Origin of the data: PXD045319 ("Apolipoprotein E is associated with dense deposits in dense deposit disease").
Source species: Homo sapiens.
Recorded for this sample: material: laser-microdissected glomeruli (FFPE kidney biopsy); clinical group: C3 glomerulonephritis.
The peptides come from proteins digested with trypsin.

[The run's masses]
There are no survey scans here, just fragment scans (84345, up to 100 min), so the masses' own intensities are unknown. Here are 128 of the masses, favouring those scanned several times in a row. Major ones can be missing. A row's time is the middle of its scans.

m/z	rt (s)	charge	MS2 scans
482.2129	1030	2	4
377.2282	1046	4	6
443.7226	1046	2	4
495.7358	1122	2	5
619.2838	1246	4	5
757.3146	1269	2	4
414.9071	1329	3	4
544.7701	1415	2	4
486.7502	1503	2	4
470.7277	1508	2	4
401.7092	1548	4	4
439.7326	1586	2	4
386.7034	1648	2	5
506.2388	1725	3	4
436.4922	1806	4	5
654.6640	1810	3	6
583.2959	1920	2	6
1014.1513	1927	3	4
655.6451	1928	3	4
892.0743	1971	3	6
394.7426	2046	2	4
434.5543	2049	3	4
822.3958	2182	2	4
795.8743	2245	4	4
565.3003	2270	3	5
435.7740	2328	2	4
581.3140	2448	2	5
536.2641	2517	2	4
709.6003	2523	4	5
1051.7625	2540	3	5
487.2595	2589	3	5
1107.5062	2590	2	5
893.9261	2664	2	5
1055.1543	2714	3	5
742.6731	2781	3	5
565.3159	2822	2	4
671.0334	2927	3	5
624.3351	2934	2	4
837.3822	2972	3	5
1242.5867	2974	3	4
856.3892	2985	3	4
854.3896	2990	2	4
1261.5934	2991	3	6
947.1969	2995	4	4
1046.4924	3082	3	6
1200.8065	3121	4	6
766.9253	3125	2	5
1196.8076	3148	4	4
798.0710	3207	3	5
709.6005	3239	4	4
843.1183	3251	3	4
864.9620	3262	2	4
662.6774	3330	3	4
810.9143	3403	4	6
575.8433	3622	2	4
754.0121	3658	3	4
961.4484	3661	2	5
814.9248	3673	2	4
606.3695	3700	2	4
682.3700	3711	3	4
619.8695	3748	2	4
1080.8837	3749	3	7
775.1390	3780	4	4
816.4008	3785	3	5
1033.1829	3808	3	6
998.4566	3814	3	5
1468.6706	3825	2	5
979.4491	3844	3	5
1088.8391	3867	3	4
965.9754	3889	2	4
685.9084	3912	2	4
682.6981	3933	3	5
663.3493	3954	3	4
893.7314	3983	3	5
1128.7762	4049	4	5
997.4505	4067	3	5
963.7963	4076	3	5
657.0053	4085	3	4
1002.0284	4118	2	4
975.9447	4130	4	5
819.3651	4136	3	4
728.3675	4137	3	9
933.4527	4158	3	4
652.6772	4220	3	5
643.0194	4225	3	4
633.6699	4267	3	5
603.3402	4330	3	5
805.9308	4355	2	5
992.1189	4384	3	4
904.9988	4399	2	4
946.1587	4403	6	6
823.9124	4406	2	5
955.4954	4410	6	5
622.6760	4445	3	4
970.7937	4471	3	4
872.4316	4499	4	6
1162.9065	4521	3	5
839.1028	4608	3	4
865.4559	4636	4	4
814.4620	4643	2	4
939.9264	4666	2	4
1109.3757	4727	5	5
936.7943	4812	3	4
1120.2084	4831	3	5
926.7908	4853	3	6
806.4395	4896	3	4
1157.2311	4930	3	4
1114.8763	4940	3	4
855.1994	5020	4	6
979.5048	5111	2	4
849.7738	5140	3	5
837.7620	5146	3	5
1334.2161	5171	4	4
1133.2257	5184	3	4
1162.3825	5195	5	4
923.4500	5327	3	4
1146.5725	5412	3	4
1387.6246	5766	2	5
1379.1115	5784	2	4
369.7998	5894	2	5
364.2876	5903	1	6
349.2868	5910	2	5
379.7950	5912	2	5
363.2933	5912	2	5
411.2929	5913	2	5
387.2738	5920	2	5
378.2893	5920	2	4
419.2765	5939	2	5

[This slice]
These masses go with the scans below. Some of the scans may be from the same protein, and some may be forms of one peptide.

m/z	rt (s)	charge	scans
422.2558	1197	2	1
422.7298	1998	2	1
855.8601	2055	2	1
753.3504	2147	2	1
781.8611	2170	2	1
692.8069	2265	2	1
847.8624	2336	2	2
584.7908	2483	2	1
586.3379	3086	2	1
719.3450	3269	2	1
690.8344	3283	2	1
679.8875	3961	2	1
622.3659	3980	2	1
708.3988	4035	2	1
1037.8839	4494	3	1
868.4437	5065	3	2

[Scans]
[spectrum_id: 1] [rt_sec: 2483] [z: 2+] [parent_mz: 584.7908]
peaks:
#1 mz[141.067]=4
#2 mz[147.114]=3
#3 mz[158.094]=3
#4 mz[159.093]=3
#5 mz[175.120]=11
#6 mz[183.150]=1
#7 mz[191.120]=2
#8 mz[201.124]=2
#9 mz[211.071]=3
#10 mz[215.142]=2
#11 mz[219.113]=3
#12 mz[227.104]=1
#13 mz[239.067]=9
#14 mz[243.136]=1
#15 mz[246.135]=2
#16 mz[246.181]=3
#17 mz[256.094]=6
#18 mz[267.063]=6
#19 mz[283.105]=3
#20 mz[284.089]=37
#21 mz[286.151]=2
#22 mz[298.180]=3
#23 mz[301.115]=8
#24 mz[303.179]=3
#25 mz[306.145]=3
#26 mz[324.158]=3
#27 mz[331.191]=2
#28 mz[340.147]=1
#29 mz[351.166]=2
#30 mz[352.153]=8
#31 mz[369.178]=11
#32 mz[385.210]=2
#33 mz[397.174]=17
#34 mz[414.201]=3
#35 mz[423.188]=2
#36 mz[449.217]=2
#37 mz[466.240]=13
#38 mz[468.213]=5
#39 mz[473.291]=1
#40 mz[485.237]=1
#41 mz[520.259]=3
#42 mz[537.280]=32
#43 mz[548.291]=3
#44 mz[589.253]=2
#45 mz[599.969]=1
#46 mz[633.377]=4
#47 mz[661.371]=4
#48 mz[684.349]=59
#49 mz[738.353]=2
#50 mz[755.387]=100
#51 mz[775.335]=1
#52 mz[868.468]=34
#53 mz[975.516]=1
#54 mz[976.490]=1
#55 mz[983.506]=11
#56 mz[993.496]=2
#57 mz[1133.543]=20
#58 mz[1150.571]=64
Annotated peaks: y(1)+ at 175.12, y(2)+ at 303.18, y(3)+ at 466.24, y(4)+ at 537.28, y(5)+ at 684.35, y(6)+ at 755.39, y(7)+ at 868.47, y(8)+ at 983.51, b(2)+ at 301.12, b(3)+ at 414.20, b(4)+ at 485.24, y(2)-NH3+ at 286.15, y(3)-NH3+ at 449.22, y(4)-NH3+ at 520.26, y(6)-NH3+ at 738.35, b(2)-H2O+ at 283.11, b(2)-NH3+ at 284.09, b(3)-NH3+ at 397.17, b(4)-NH3+ at 468.21, a(1)+ at 158.09, internal AF-CO at 191.12, internal AF at 219.11
Candidate sequences: {"[Carbamidomethyl]-QDIAFAYQR": "favoured, 80%"}

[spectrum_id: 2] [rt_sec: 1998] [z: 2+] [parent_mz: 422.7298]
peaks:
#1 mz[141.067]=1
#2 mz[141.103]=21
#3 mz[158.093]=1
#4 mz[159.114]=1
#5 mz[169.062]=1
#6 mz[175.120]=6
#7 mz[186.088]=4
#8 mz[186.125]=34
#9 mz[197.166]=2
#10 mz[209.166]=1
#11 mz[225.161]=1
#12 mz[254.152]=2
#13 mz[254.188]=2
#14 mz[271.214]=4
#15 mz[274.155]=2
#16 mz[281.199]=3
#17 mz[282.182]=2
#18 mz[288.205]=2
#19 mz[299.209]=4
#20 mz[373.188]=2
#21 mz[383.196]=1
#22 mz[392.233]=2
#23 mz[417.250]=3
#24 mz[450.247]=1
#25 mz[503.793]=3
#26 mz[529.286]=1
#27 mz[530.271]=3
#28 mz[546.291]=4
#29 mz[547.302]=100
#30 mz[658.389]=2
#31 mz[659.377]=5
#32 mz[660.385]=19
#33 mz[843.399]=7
Annotated peaks: y(1)+ at 175.12, y(2)+ at 288.21, y(3)+ at 417.25, y(4)+ at 546.29, y(5)+ at 659.38, b(2)+ at 186.09, b(2)-NH3+ at 169.06, a(2)+ at 158.09
Candidate sequences: {"ANLEELR": "probable, 90%"}

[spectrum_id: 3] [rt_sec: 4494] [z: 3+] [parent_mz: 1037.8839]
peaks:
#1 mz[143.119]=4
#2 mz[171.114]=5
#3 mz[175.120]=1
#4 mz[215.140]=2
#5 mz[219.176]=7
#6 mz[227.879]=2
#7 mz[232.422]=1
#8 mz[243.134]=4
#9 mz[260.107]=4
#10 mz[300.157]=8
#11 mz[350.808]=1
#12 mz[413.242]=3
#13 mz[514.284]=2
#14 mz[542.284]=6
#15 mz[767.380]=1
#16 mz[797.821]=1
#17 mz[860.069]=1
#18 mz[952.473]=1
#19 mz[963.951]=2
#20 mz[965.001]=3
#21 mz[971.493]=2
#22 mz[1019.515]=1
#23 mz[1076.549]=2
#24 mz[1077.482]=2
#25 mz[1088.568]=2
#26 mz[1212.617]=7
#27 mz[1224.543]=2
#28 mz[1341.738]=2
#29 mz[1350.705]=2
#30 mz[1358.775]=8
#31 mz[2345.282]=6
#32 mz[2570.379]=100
Annotated peaks: nothing assigned
Candidate sequences: not identified

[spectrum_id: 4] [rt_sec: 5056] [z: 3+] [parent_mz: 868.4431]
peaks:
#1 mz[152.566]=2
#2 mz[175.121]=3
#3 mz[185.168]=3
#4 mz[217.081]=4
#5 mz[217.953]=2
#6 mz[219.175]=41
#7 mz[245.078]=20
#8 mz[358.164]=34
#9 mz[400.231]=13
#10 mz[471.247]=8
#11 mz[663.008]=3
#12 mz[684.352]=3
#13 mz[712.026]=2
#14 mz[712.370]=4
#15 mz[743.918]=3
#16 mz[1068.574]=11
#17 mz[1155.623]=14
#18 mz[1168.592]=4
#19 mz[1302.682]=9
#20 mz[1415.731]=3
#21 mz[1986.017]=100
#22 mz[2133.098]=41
Annotated peaks: y(1)+ at 175.12, y(4)+ at 400.23, y(11)+ at 1068.57, y(12)+ at 1155.62, y(13)+ at 1302.68, y(15)++ at 743.92, y(19)+ at 1986.02, y(20)+ at 2133.10, b(2)+ at 245.08, b(3)+ at 358.16, b(4)+ at 471.25, a(2)+ at 217.08
Candidate sequences: {"DELLFPSWEALFSGSEGPLKPGAR": "probable, 90%"}

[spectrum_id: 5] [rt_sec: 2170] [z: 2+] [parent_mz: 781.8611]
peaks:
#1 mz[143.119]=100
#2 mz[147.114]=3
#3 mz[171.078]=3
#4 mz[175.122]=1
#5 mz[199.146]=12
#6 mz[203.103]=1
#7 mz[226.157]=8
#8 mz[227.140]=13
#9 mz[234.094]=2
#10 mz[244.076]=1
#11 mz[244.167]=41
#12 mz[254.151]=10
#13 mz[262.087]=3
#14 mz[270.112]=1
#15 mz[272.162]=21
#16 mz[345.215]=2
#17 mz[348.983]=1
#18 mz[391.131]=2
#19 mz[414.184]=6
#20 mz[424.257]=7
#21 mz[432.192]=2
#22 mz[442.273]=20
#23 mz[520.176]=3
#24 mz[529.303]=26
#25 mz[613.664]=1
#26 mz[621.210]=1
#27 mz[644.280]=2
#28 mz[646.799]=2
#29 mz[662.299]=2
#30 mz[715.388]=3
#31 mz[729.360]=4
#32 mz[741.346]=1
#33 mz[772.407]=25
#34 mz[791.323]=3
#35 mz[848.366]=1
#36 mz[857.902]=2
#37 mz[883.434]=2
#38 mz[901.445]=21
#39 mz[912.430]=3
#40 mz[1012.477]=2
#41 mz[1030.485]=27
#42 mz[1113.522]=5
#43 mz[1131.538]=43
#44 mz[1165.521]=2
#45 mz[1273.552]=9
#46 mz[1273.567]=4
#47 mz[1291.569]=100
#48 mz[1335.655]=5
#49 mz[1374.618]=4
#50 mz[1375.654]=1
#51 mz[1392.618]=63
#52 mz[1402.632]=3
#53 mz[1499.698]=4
Annotated peaks: y(1)+ at 147.11, y(2)+ at 244.17, y(3)+ at 345.22, y(4)+ at 442.27, y(5)+ at 529.30, y(6)+ at 715.39, y(7)+ at 772.41, y(8)+ at 901.45, y(9)+ at 1030.49, y(10)+ at 1131.54, y(11)+ at 1291.57, y(12)+ at 1392.62, b(2)+ at 272.16, b(3)+ at 432.19, b(6)+ at 791.32, b(7)+ at 848.37, y(2)-H2O+ at 226.16, y(2)-NH3+ at 227.14, y(4)-H2O+ at 424.26, y(8)-H2O+ at 883.43, y(9)-H2O+ at 1012.48, y(10)-H2O+ at 1113.52, y(11)-H2O+ at 1273.55, y(12)-H2O+ at 1374.62, b(2)-H2O+ at 254.15, b(3)-H2O+ at 414.18, b(5)-H2O+ at 644.28, a(1)+ at 143.12, internal TC[Carbamidomethyl]-H2O at 244.08, internal TC[Carbamidomethyl] at 262.09, internal C[Carbamidomethyl]TE at 391.13, internal C[Carbamidomethyl]TEE at 520.18
Candidate sequences: {"[Carbamidomethyl]-ITC[Carbamidomethyl]TEEGWSPTPK": "favoured, 80%"}

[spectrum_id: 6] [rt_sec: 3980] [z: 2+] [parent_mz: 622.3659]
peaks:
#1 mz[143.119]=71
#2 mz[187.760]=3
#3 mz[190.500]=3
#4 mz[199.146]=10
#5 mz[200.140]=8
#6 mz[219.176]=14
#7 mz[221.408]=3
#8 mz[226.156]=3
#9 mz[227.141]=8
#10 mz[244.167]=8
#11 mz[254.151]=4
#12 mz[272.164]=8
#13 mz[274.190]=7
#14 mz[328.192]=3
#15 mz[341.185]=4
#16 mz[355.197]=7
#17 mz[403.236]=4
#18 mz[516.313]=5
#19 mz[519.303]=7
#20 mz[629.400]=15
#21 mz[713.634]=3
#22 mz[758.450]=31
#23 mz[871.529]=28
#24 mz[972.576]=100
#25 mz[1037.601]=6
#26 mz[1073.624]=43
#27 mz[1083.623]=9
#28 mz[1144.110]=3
Annotated peaks: y(2)+ at 274.19, y(3)+ at 403.24, y(4)+ at 516.31, y(6)+ at 758.45, y(8)+ at 972.58, b(6)-H2O++ at 355.20
Candidate sequences: {"NRLTIELEVR picked at isotope +1": "probable, 95%"}

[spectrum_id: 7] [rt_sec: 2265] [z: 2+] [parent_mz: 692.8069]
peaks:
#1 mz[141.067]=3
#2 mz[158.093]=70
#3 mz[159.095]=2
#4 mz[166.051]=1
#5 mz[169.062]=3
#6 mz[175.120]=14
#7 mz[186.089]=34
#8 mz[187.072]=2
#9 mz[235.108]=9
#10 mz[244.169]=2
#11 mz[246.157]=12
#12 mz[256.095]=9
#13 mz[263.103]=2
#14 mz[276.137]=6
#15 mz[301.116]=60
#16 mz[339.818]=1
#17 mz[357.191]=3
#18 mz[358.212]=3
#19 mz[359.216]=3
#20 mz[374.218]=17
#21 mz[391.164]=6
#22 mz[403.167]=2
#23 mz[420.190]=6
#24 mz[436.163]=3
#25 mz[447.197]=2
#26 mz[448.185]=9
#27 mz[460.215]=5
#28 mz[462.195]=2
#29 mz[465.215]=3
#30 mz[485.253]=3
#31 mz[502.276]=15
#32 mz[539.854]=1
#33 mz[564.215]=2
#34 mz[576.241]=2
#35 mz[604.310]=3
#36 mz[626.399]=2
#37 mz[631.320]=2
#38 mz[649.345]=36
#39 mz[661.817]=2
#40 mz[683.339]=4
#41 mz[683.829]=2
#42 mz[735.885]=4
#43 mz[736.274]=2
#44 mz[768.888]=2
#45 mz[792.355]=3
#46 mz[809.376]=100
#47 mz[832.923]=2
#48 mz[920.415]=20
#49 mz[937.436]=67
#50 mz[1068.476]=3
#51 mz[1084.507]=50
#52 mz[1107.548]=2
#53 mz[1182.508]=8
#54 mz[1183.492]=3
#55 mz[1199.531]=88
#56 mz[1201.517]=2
Annotated peaks: y(1)+ at 175.12, y(2)+ at 246.16, y(3)+ at 374.22, y(4)+ at 502.28, y(5)+ at 649.35, y(6)+ at 809.38, y(7)+ at 937.44, y(8)+ at 1084.51, y(9)+ at 1199.53, b(2)+ at 186.09, b(3)+ at 301.12, b(4)+ at 448.19, b(5)+ at 576.24, b(6)+ at 736.27, y(3)-NH3+ at 357.19, y(4)-NH3+ at 485.25, y(6)-NH3+ at 792.36, y(7)-NH3+ at 920.42, y(9)-NH3+ at 1182.51, a(2)+ at 158.09, a(4)+ at 420.19, internal AD at 187.07, internal DF-CO at 235.11, internal DF at 263.10, internal FQ at 276.14, internal DFQ at 391.16, a(2)+ isotope at 159.10
Candidate sequences: {"[Carbamidomethyl]-GADFQC[Carbamidomethyl]FQQAR": "favoured, 70%"}

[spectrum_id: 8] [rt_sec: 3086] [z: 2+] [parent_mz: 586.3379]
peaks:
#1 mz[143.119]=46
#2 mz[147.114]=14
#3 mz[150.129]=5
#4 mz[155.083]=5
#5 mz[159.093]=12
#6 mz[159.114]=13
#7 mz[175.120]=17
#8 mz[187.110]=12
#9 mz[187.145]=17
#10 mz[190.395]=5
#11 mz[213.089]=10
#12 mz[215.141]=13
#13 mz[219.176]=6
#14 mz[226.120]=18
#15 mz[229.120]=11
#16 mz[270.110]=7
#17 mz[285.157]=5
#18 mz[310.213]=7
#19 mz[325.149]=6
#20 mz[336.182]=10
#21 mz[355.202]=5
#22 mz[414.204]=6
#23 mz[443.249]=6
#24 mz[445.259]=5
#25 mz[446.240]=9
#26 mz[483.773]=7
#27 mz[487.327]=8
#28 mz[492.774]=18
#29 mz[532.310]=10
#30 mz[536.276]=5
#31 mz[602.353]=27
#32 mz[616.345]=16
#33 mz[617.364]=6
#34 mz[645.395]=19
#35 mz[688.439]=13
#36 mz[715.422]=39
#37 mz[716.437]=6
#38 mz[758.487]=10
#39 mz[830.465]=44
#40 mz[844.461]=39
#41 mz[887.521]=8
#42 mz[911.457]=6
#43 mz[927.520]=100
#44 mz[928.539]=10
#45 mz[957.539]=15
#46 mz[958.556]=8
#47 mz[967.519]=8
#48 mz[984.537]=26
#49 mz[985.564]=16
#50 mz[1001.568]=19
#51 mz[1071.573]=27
Annotated peaks: y(1)+ at 175.12, y(5)+ at 616.35, y(6)+ at 715.42, y(7)+ at 844.46, y(8)+ at 957.54, b(2)+ at 215.14, b(3)-H2O+ at 310.21, a(2)+ at 187.15
Candidate sequences: {"LTIEVAELQR": "secure, 99%"}
Apparently also in the isolation window: VSGPDLDLNLK, charge 2, m/z 585.82; its peaks: y(1)+ at 147.11, b(2)+ at 187.11, y(4)+ at 487.33, y(5)+ at 602.35, y(7)+ at 830.47, b(9)+ at 911.46, y(8)+ at 927.52, y(9)+ at 984.54, y(10)+ at 1071.57

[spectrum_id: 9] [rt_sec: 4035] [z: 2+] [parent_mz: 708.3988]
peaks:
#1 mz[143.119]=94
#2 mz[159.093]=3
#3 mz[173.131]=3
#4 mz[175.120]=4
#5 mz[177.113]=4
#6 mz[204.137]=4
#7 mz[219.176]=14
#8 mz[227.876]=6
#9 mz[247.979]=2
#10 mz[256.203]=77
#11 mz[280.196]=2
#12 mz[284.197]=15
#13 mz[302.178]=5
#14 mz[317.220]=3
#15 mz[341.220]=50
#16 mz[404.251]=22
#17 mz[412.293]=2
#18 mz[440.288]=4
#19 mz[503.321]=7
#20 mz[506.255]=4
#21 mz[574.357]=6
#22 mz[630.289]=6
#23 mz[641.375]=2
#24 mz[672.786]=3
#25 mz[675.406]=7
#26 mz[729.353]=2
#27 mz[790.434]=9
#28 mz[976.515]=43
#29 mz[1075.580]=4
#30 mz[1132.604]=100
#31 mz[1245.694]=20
Annotated peaks: y(2)+ at 204.14, y(3)+ at 317.22, y(4)+ at 404.25, y(5)+ at 503.32, y(6)+ at 574.36, y(7)+ at 675.41, y(8)+ at 790.43, y(9)+ at 976.52, y(10)+ at 1075.58, y(11)+ at 1132.60, y(12)+ at 1245.69, b(2)+ at 284.20, b(3)+ at 341.22, b(4)+ at 440.29, a(1)+ at 143.12, a(2)+ at 256.20, a(4)+ at 412.29, Imm-W at 159.09
Candidate sequences: {"[Carbamidomethyl]-ILGVWDTAVSLGK": "probable, 85%"}

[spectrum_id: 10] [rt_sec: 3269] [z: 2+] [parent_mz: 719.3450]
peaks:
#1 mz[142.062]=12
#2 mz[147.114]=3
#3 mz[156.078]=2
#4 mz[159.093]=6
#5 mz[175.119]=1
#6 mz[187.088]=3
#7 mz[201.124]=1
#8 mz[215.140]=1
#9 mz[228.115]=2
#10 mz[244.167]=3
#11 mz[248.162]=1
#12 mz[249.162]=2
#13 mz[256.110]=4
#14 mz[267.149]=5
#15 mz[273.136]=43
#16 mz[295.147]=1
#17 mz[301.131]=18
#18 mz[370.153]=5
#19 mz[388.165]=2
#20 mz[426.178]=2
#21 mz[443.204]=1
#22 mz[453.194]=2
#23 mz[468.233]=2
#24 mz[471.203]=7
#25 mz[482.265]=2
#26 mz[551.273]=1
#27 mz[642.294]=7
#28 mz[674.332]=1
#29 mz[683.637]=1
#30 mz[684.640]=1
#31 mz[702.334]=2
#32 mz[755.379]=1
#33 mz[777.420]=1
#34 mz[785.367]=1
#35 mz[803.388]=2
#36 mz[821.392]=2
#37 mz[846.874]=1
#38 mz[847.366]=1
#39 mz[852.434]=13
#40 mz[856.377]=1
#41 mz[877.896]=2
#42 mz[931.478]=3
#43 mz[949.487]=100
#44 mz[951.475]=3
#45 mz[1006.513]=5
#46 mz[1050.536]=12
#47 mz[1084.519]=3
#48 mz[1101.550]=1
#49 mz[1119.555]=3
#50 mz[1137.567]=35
Annotated peaks: y(1)+ at 147.11, y(2)+ at 248.16, y(4)+ at 482.27, y(5)+ at 642.29, y(6)+ at 755.38, y(7)+ at 852.43, y(8)+ at 949.49, y(9)+ at 1050.54, y(10)+ at 1137.57, b(2)+ at 301.13, b(3)+ at 388.17, y(8)-H2O+ at 931.48, y(10)-H2O+ at 1119.56, b(3)-H2O+ at 370.15, b(4)-H2O+ at 471.20, a(2)+ at 273.14, internal PPIC[Carbamidomethyl] at 468.23, internal PPIC[Carbamidomethyl]SF at 702.33, Imm-W at 159.09
Candidate sequences: {"[Carbamidomethyl]-GWSTPPIC[Carbamidomethyl]SFTK": "favoured, 65%"}

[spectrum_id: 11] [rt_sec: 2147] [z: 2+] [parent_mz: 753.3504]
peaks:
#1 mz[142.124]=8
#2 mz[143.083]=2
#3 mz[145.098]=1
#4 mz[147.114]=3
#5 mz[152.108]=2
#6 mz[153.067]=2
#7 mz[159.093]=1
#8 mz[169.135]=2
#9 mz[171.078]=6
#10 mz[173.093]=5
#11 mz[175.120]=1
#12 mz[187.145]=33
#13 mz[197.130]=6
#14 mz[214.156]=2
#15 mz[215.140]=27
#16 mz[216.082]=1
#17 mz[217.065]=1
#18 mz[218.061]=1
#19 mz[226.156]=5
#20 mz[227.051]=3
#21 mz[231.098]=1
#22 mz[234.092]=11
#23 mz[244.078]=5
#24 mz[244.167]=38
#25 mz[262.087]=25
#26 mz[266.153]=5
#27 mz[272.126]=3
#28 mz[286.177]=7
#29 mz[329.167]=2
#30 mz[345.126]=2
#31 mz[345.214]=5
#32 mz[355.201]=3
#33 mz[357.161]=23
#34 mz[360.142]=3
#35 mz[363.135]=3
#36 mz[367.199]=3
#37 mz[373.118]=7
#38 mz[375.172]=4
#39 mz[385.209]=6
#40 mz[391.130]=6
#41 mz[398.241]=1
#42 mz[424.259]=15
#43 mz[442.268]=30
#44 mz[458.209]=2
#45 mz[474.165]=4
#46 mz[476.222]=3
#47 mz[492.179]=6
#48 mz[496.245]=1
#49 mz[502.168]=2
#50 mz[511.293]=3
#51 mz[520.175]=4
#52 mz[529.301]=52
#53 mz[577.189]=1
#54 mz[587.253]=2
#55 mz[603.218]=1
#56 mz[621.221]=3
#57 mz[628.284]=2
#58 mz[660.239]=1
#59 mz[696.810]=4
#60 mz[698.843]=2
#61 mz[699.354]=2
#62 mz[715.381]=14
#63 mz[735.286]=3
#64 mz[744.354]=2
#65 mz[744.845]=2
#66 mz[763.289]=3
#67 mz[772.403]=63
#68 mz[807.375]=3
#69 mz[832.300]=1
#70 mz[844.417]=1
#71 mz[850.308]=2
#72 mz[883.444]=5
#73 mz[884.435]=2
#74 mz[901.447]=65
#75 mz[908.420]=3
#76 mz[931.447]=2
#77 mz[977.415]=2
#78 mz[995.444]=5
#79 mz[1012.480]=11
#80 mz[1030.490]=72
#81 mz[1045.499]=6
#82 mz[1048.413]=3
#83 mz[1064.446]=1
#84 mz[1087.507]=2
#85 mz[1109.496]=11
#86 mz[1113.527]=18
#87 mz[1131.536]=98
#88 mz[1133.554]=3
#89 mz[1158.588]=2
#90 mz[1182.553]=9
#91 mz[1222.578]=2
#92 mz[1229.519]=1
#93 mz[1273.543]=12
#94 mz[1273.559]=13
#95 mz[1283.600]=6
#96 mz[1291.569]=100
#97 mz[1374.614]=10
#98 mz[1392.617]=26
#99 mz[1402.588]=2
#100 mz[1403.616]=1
Annotated peaks: y(1)+ at 147.11, y(2)+ at 244.17, y(3)+ at 345.21, y(4)+ at 442.27, y(5)+ at 529.30, y(6)+ at 715.38, y(7)+ at 772.40, y(8)+ at 901.45, y(9)+ at 1030.49, y(10)+ at 1131.54, y(11)+ at 1291.57, y(12)+ at 1392.62, y(12)++ at 696.81, b(2)+ at 215.14, b(3)+ at 375.17, b(4)+ at 476.22, b(8)+ at 977.42, b(9)+ at 1064.45, y(2)-H2O+ at 226.16, y(4)-H2O+ at 424.26, y(5)-H2O+ at 511.29, y(9)-H2O+ at 1012.48, y(10)-H2O+ at 1113.53, y(11)-H2O+ at 1273.56, y(12)-H2O+ at 1374.61, b(2)-H2O+ at 197.13, b(3)-H2O+ at 357.16, b(4)-H2O+ at 458.21, b(5)-H2O+ at 587.25, a(2)+ at 187.15, precursor-H2O++ at 744.35, precursor-NH3++ at 744.85, internal TE at 231.10, internal TC[Carbamidomethyl]-CO at 234.09, internal TC[Carbamidomethyl]-H2O at 244.08, internal TC[Carbamidomethyl] at 262.09, internal TC[Carbamidomethyl]T-H2O at 345.13, internal TEE at 360.14, internal TC[Carbamidomethyl]T at 363.14, internal C[Carbamidomethyl]TE-H2O at 373.12, internal C[Carbamidomethyl]TE at 391.13, internal TC[Carbamidomethyl]TE at 492.18, internal C[Carbamidomethyl]TEE at 520.18, Imm-W at 159.09
Candidate sequences: {"ITC[Carbamidomethyl]TEEGWSPTPK": "secure, 99%"}

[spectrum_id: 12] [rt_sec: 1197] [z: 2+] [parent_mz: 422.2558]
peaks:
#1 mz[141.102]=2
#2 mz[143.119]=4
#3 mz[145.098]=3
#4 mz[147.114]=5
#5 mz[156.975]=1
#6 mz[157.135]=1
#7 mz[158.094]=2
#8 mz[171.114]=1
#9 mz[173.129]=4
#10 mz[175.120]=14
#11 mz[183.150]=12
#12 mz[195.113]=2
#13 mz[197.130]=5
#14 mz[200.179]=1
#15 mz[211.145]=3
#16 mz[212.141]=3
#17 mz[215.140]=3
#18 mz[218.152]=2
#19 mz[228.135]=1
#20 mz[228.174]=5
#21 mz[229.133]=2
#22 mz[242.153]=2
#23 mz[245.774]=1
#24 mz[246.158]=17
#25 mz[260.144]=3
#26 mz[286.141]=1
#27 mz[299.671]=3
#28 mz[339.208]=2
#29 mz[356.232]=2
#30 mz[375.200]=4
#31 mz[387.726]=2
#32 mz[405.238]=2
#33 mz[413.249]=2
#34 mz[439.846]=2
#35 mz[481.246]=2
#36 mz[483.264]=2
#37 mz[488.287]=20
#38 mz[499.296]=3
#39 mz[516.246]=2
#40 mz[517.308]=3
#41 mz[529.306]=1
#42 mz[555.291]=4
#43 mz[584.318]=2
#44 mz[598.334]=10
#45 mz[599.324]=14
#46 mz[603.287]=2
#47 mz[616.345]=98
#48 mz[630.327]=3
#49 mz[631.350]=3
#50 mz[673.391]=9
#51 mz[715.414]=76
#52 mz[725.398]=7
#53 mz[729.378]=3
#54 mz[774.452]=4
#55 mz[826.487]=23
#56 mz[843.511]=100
Annotated peaks: y(1)+ at 175.12, y(2)+ at 246.16, y(3)+ at 375.20, y(4)+ at 488.29, y(5)+ at 616.35, y(6)+ at 715.41, b(2)+ at 228.17, b(3)+ at 356.23, y(1)-NH3+ at 158.09, y(2)-NH3+ at 229.13, y(5)-H2O+ at 598.33, y(5)-NH3+ at 599.32, y(5)-H2O++ at 299.67, b(2)-NH3+ at 211.15, b(3)-NH3+ at 339.21, a(2)+ at 200.18, precursor-H2O++ at 413.25, precursor+ at 843.51, internal VQ at 228.14, internal QL at 242.15
Candidate sequences: {"KVQLEAR": "secure, 99%"}

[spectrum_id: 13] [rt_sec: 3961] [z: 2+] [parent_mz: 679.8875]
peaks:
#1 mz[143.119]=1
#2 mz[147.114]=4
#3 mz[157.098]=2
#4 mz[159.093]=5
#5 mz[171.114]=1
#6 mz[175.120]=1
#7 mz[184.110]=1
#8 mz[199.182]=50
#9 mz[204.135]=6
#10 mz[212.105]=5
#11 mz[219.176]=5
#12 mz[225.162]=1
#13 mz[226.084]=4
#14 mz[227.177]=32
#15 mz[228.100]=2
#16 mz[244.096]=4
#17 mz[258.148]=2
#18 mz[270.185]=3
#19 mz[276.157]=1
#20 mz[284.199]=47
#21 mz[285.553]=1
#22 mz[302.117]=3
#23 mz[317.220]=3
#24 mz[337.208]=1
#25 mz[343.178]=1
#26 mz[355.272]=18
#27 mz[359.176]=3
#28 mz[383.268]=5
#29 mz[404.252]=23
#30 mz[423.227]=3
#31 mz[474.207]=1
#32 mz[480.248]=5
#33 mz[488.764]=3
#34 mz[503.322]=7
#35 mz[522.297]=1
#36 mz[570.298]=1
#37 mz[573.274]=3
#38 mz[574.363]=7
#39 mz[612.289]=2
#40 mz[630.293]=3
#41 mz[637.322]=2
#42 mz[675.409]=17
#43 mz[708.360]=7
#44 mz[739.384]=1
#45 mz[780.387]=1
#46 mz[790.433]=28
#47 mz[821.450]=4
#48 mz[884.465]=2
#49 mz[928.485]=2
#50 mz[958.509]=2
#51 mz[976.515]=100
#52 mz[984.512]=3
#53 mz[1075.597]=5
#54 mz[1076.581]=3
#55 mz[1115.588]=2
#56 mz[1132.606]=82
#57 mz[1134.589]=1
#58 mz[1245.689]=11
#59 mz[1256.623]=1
Compared with scan 9, the neutral mass is about 57.02 Da lighter. The peaks in common include scan 9's y(4)+, y(5)+, y(6)+, y(7)+, y(8)+, y(9)+, y(11)+ and y(12)+. Moved by the same mass: scan 9's b(2)+ to 227.18, b(3)+ to 284.20, b(4)+ to 383.27.
Annotated peaks: y(1)+ at 147.11, y(2)+ at 204.14, y(3)+ at 317.22, y(4)+ at 404.25, y(5)+ at 503.32, y(6)+ at 574.36, y(7)+ at 675.41, y(8)+ at 790.43, y(9)+ at 976.52, y(9)++ at 488.76, y(11)+ at 1132.61, y(12)+ at 1245.69, b(2)+ at 227.18, b(3)+ at 284.20, b(4)+ at 383.27, y(9)-H2O+ at 958.51, y(9)-NH3++ at 480.25, y(11)-NH3+ at 1115.59, a(2)+ at 199.18, a(4)+ at 355.27, internal LG-CO at 143.12, internal GV at 157.10, internal LG at 171.11, internal AVS at 258.15, internal LGV at 270.19, internal WD at 302.12, internal GVW at 343.18, Imm-W at 159.09
Candidate sequences: {"ILGVWDTAVSLGK": "secure, 99%"}

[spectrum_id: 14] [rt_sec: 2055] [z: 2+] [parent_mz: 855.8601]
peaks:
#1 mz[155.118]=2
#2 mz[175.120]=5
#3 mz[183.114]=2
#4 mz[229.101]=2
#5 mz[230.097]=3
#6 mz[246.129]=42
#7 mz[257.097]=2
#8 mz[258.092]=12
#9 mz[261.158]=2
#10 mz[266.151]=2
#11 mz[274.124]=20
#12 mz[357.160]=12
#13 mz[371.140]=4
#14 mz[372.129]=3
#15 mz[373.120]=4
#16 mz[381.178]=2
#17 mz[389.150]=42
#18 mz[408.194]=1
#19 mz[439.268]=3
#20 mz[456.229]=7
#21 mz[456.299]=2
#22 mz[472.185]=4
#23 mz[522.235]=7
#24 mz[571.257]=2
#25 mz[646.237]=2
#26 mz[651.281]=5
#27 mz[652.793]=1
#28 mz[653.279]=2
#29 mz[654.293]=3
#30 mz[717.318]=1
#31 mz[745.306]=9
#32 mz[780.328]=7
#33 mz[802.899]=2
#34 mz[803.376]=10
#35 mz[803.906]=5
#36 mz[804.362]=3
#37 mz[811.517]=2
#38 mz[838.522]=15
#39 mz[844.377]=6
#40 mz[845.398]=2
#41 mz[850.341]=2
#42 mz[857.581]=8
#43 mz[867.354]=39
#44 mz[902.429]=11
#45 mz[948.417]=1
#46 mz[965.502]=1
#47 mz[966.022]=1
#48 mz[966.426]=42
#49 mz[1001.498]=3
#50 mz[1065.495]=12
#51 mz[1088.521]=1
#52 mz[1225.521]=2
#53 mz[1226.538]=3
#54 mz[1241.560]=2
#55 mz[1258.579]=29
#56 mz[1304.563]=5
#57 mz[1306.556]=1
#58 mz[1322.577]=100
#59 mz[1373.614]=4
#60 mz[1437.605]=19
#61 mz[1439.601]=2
Annotated peaks: y(2)+ at 261.16, y(3)+ at 408.19, y(4)+ at 522.24, y(5)+ at 651.28, y(6)+ at 780.33, y(7)+ at 867.35, y(8)+ at 966.43, y(9)+ at 1065.50, y(10)+ at 1225.52, y(11)+ at 1322.58, y(12)+ at 1437.61, b(2)+ at 274.12, b(3)+ at 389.15, b(5)+ at 646.24, b(6)+ at 745.31, b(7)+ at 844.38, y(7)-NH3+ at 850.34, y(8)-CH4SO+ at 902.43, y(8)-H2O+ at 948.42, y(9)-CH4SO+ at 1001.50, y(11)-CH4SO+ at 1258.58, y(11)-H2O+ at 1304.56, y(11)-H2O++ at 652.79, y(11)-NH3++ at 653.28, y(12)-CH4SO+ at 1373.61, b(3)-H2O+ at 371.14, a(2)+ at 246.13, internal PC[Carbamidomethyl]-CO at 230.10, internal PC[Carbamidomethyl] at 258.09, internal PC[Carbamidomethyl]V at 357.16, internal DPC[Carbamidomethyl] at 373.12, internal PC[Carbamidomethyl]VV at 456.23, internal DPC[Carbamidomethyl]V at 472.19
Candidate sequences: {"C[Carbamidomethyl]LDPC[Carbamidomethyl]VVSEENM[Oxidation]NK": "secure, 99%"}

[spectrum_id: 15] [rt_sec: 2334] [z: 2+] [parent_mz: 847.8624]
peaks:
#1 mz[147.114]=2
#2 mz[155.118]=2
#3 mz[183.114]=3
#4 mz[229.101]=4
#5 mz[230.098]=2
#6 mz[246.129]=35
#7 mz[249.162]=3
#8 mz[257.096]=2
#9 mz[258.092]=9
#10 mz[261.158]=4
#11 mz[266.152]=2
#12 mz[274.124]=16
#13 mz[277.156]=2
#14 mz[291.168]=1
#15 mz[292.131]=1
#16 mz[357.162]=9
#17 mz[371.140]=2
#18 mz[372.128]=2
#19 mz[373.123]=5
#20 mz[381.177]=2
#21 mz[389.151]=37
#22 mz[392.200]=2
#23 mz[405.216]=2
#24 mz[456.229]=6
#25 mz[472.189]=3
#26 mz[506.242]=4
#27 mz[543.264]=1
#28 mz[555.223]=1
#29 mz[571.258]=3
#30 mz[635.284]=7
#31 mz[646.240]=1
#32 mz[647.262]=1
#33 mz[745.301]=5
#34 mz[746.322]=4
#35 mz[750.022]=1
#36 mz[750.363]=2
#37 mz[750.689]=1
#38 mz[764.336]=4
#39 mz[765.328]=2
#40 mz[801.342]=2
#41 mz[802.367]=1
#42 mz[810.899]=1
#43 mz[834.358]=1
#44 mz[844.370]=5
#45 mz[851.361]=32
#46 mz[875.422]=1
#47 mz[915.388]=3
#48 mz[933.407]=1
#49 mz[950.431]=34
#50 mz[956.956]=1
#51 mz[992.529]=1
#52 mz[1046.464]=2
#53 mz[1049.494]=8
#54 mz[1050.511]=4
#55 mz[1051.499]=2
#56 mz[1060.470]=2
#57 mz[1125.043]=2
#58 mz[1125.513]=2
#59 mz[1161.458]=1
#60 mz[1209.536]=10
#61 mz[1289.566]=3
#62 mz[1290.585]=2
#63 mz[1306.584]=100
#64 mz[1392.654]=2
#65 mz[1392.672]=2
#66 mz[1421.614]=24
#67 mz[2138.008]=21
Compared with scan 14, the neutral mass is about 16.00 Da lighter. Shared peaks include scan 14's b(2)+, b(3)+, b(5)+, b(6)+, b(7)+ and y(2)+. Shifted by that mass: that scan's y(3)+ to 392.20, y(4)+ to 506.24, y(5)+ to 635.28, y(6)+ to 764.34, y(7)+ to 851.36.
Annotated peaks: y(1)+ at 147.11, y(2)+ at 261.16, y(3)+ at 392.20, y(4)+ at 506.24, y(5)+ at 635.28, y(6)+ at 764.34, y(7)+ at 851.36, y(8)+ at 950.43, y(9)+ at 1049.49, y(10)+ at 1209.54, y(11)+ at 1306.58, y(12)+ at 1421.61, b(2)+ at 274.12, b(3)+ at 389.15, b(5)+ at 646.24, b(6)+ at 745.30, b(7)+ at 844.37, b(9)+ at 1060.47, y(6)-H2O+ at 746.32, y(8)-NH3+ at 933.41, y(11)-NH3+ at 1289.57, b(3)-H2O+ at 371.14, a(2)+ at 246.13, internal PC[Carbamidomethyl]-CO at 230.10, internal PC[Carbamidomethyl] at 258.09, internal PC[Carbamidomethyl]V at 357.16, internal DPC[Carbamidomethyl] at 373.12, internal PC[Carbamidomethyl]VV at 456.23, internal DPC[Carbamidomethyl]V at 472.19, internal PC[Carbamidomethyl]VVS at 543.26
Candidate sequences: {"C[Carbamidomethyl]LDPC[Carbamidomethyl]VVSEENMNK": "secure, 99%"}

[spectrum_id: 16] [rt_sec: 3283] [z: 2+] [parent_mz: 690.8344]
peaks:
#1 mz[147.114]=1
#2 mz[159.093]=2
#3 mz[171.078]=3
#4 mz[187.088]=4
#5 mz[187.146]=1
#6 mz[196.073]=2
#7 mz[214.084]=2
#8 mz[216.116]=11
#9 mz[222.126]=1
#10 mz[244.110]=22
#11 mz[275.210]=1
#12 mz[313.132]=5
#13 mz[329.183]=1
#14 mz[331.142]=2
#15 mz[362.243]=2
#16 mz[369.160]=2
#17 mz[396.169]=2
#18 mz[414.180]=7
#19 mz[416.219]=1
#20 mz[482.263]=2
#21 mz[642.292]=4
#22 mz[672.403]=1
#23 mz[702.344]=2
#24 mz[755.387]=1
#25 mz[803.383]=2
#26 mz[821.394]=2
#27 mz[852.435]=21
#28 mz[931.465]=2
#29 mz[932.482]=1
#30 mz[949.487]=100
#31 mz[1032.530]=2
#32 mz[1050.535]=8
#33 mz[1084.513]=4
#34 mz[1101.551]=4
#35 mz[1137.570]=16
Annotated peaks: y(1)+ at 147.11, y(4)+ at 482.26, y(5)+ at 642.29, y(6)+ at 755.39, y(7)+ at 852.44, y(8)+ at 949.49, y(9)+ at 1050.54, y(10)+ at 1137.57, b(2)+ at 244.11, b(3)+ at 331.14, y(9)-H2O+ at 1032.53, b(3)-H2O+ at 313.13, b(4)-H2O+ at 414.18, a(2)+ at 216.12, Imm-W at 159.09
Candidate sequences: {"GWSTPPIC[Carbamidomethyl]SFTK": "secure, 99%"}

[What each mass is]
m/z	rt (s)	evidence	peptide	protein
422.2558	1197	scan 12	KVQLEAR	COL18A1
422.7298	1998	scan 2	ANLEELR	CGNL1 (or a close relative)
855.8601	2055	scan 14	C[Carbamidomethyl]LDPC[Carbamidomethyl]VVSEENM[Oxidation]NK	CFHR5
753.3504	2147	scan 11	ITC[Carbamidomethyl]TEEGWSPTPK	CFHR5 (or a close relative)
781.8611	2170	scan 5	[Carbamidomethyl]-ITC[Carbamidomethyl]TEEGWSPTPK (uncertain)	CFHR5 (or a close relative), if the peptide is right
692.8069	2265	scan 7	[Carbamidomethyl]-GADFQC[Carbamidomethyl]FQQAR (uncertain)	COL18A1, if the peptide is right
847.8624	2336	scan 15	C[Carbamidomethyl]LDPC[Carbamidomethyl]VVSEENMNK	CFHR5
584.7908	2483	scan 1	[Carbamidomethyl]-QDIAFAYQR (uncertain)	ANXA2, if the peptide is right
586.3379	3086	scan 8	LTIEVAELQR	CGNL1
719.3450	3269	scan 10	[Carbamidomethyl]-GWSTPPIC[Carbamidomethyl]SFTK (uncertain)	CFHR5, if the peptide is right
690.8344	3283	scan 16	GWSTPPIC[Carbamidomethyl]SFTK	CFHR5
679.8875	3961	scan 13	ILGVWDTAVSLGK	ASPRV1
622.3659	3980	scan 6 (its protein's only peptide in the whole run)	NRLTIELEVR picked at isotope +1	LAMA2 (rests on one peptide)
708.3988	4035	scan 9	[Carbamidomethyl]-ILGVWDTAVSLGK	ASPRV1
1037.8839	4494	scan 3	unlabelled	-
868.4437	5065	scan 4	DELLFPSWEALFSGSEGPLKPGAR	COL18A1

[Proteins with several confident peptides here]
- Scans 2 and 8: 2 peptides of Cingulin-like protein 1 (CGNL1, Q0VF96). These scans cover residues 619-628 and 649-655 of its 1302 residues. 1 of the peptides could also come from a close relative.
- Scans 4 and 12: 2 peptides of Collagen alpha-1(XVIII) chain (COL18A1, P39060). These scans cover residues 1485-1491 and 1647-1670 of its 1754 residues. Scan 7 may belong here too.
- Scans 11, 14, 15 and 16: 3 peptides of Complement factor H-related protein 5 (CFHR5, Q9BXR6). These scans cover residues 70-82, 133-144 and 503-516 of its 569 residues. 1 of the peptides could also come from a close relative. Scans 5 and 10 may belong here too.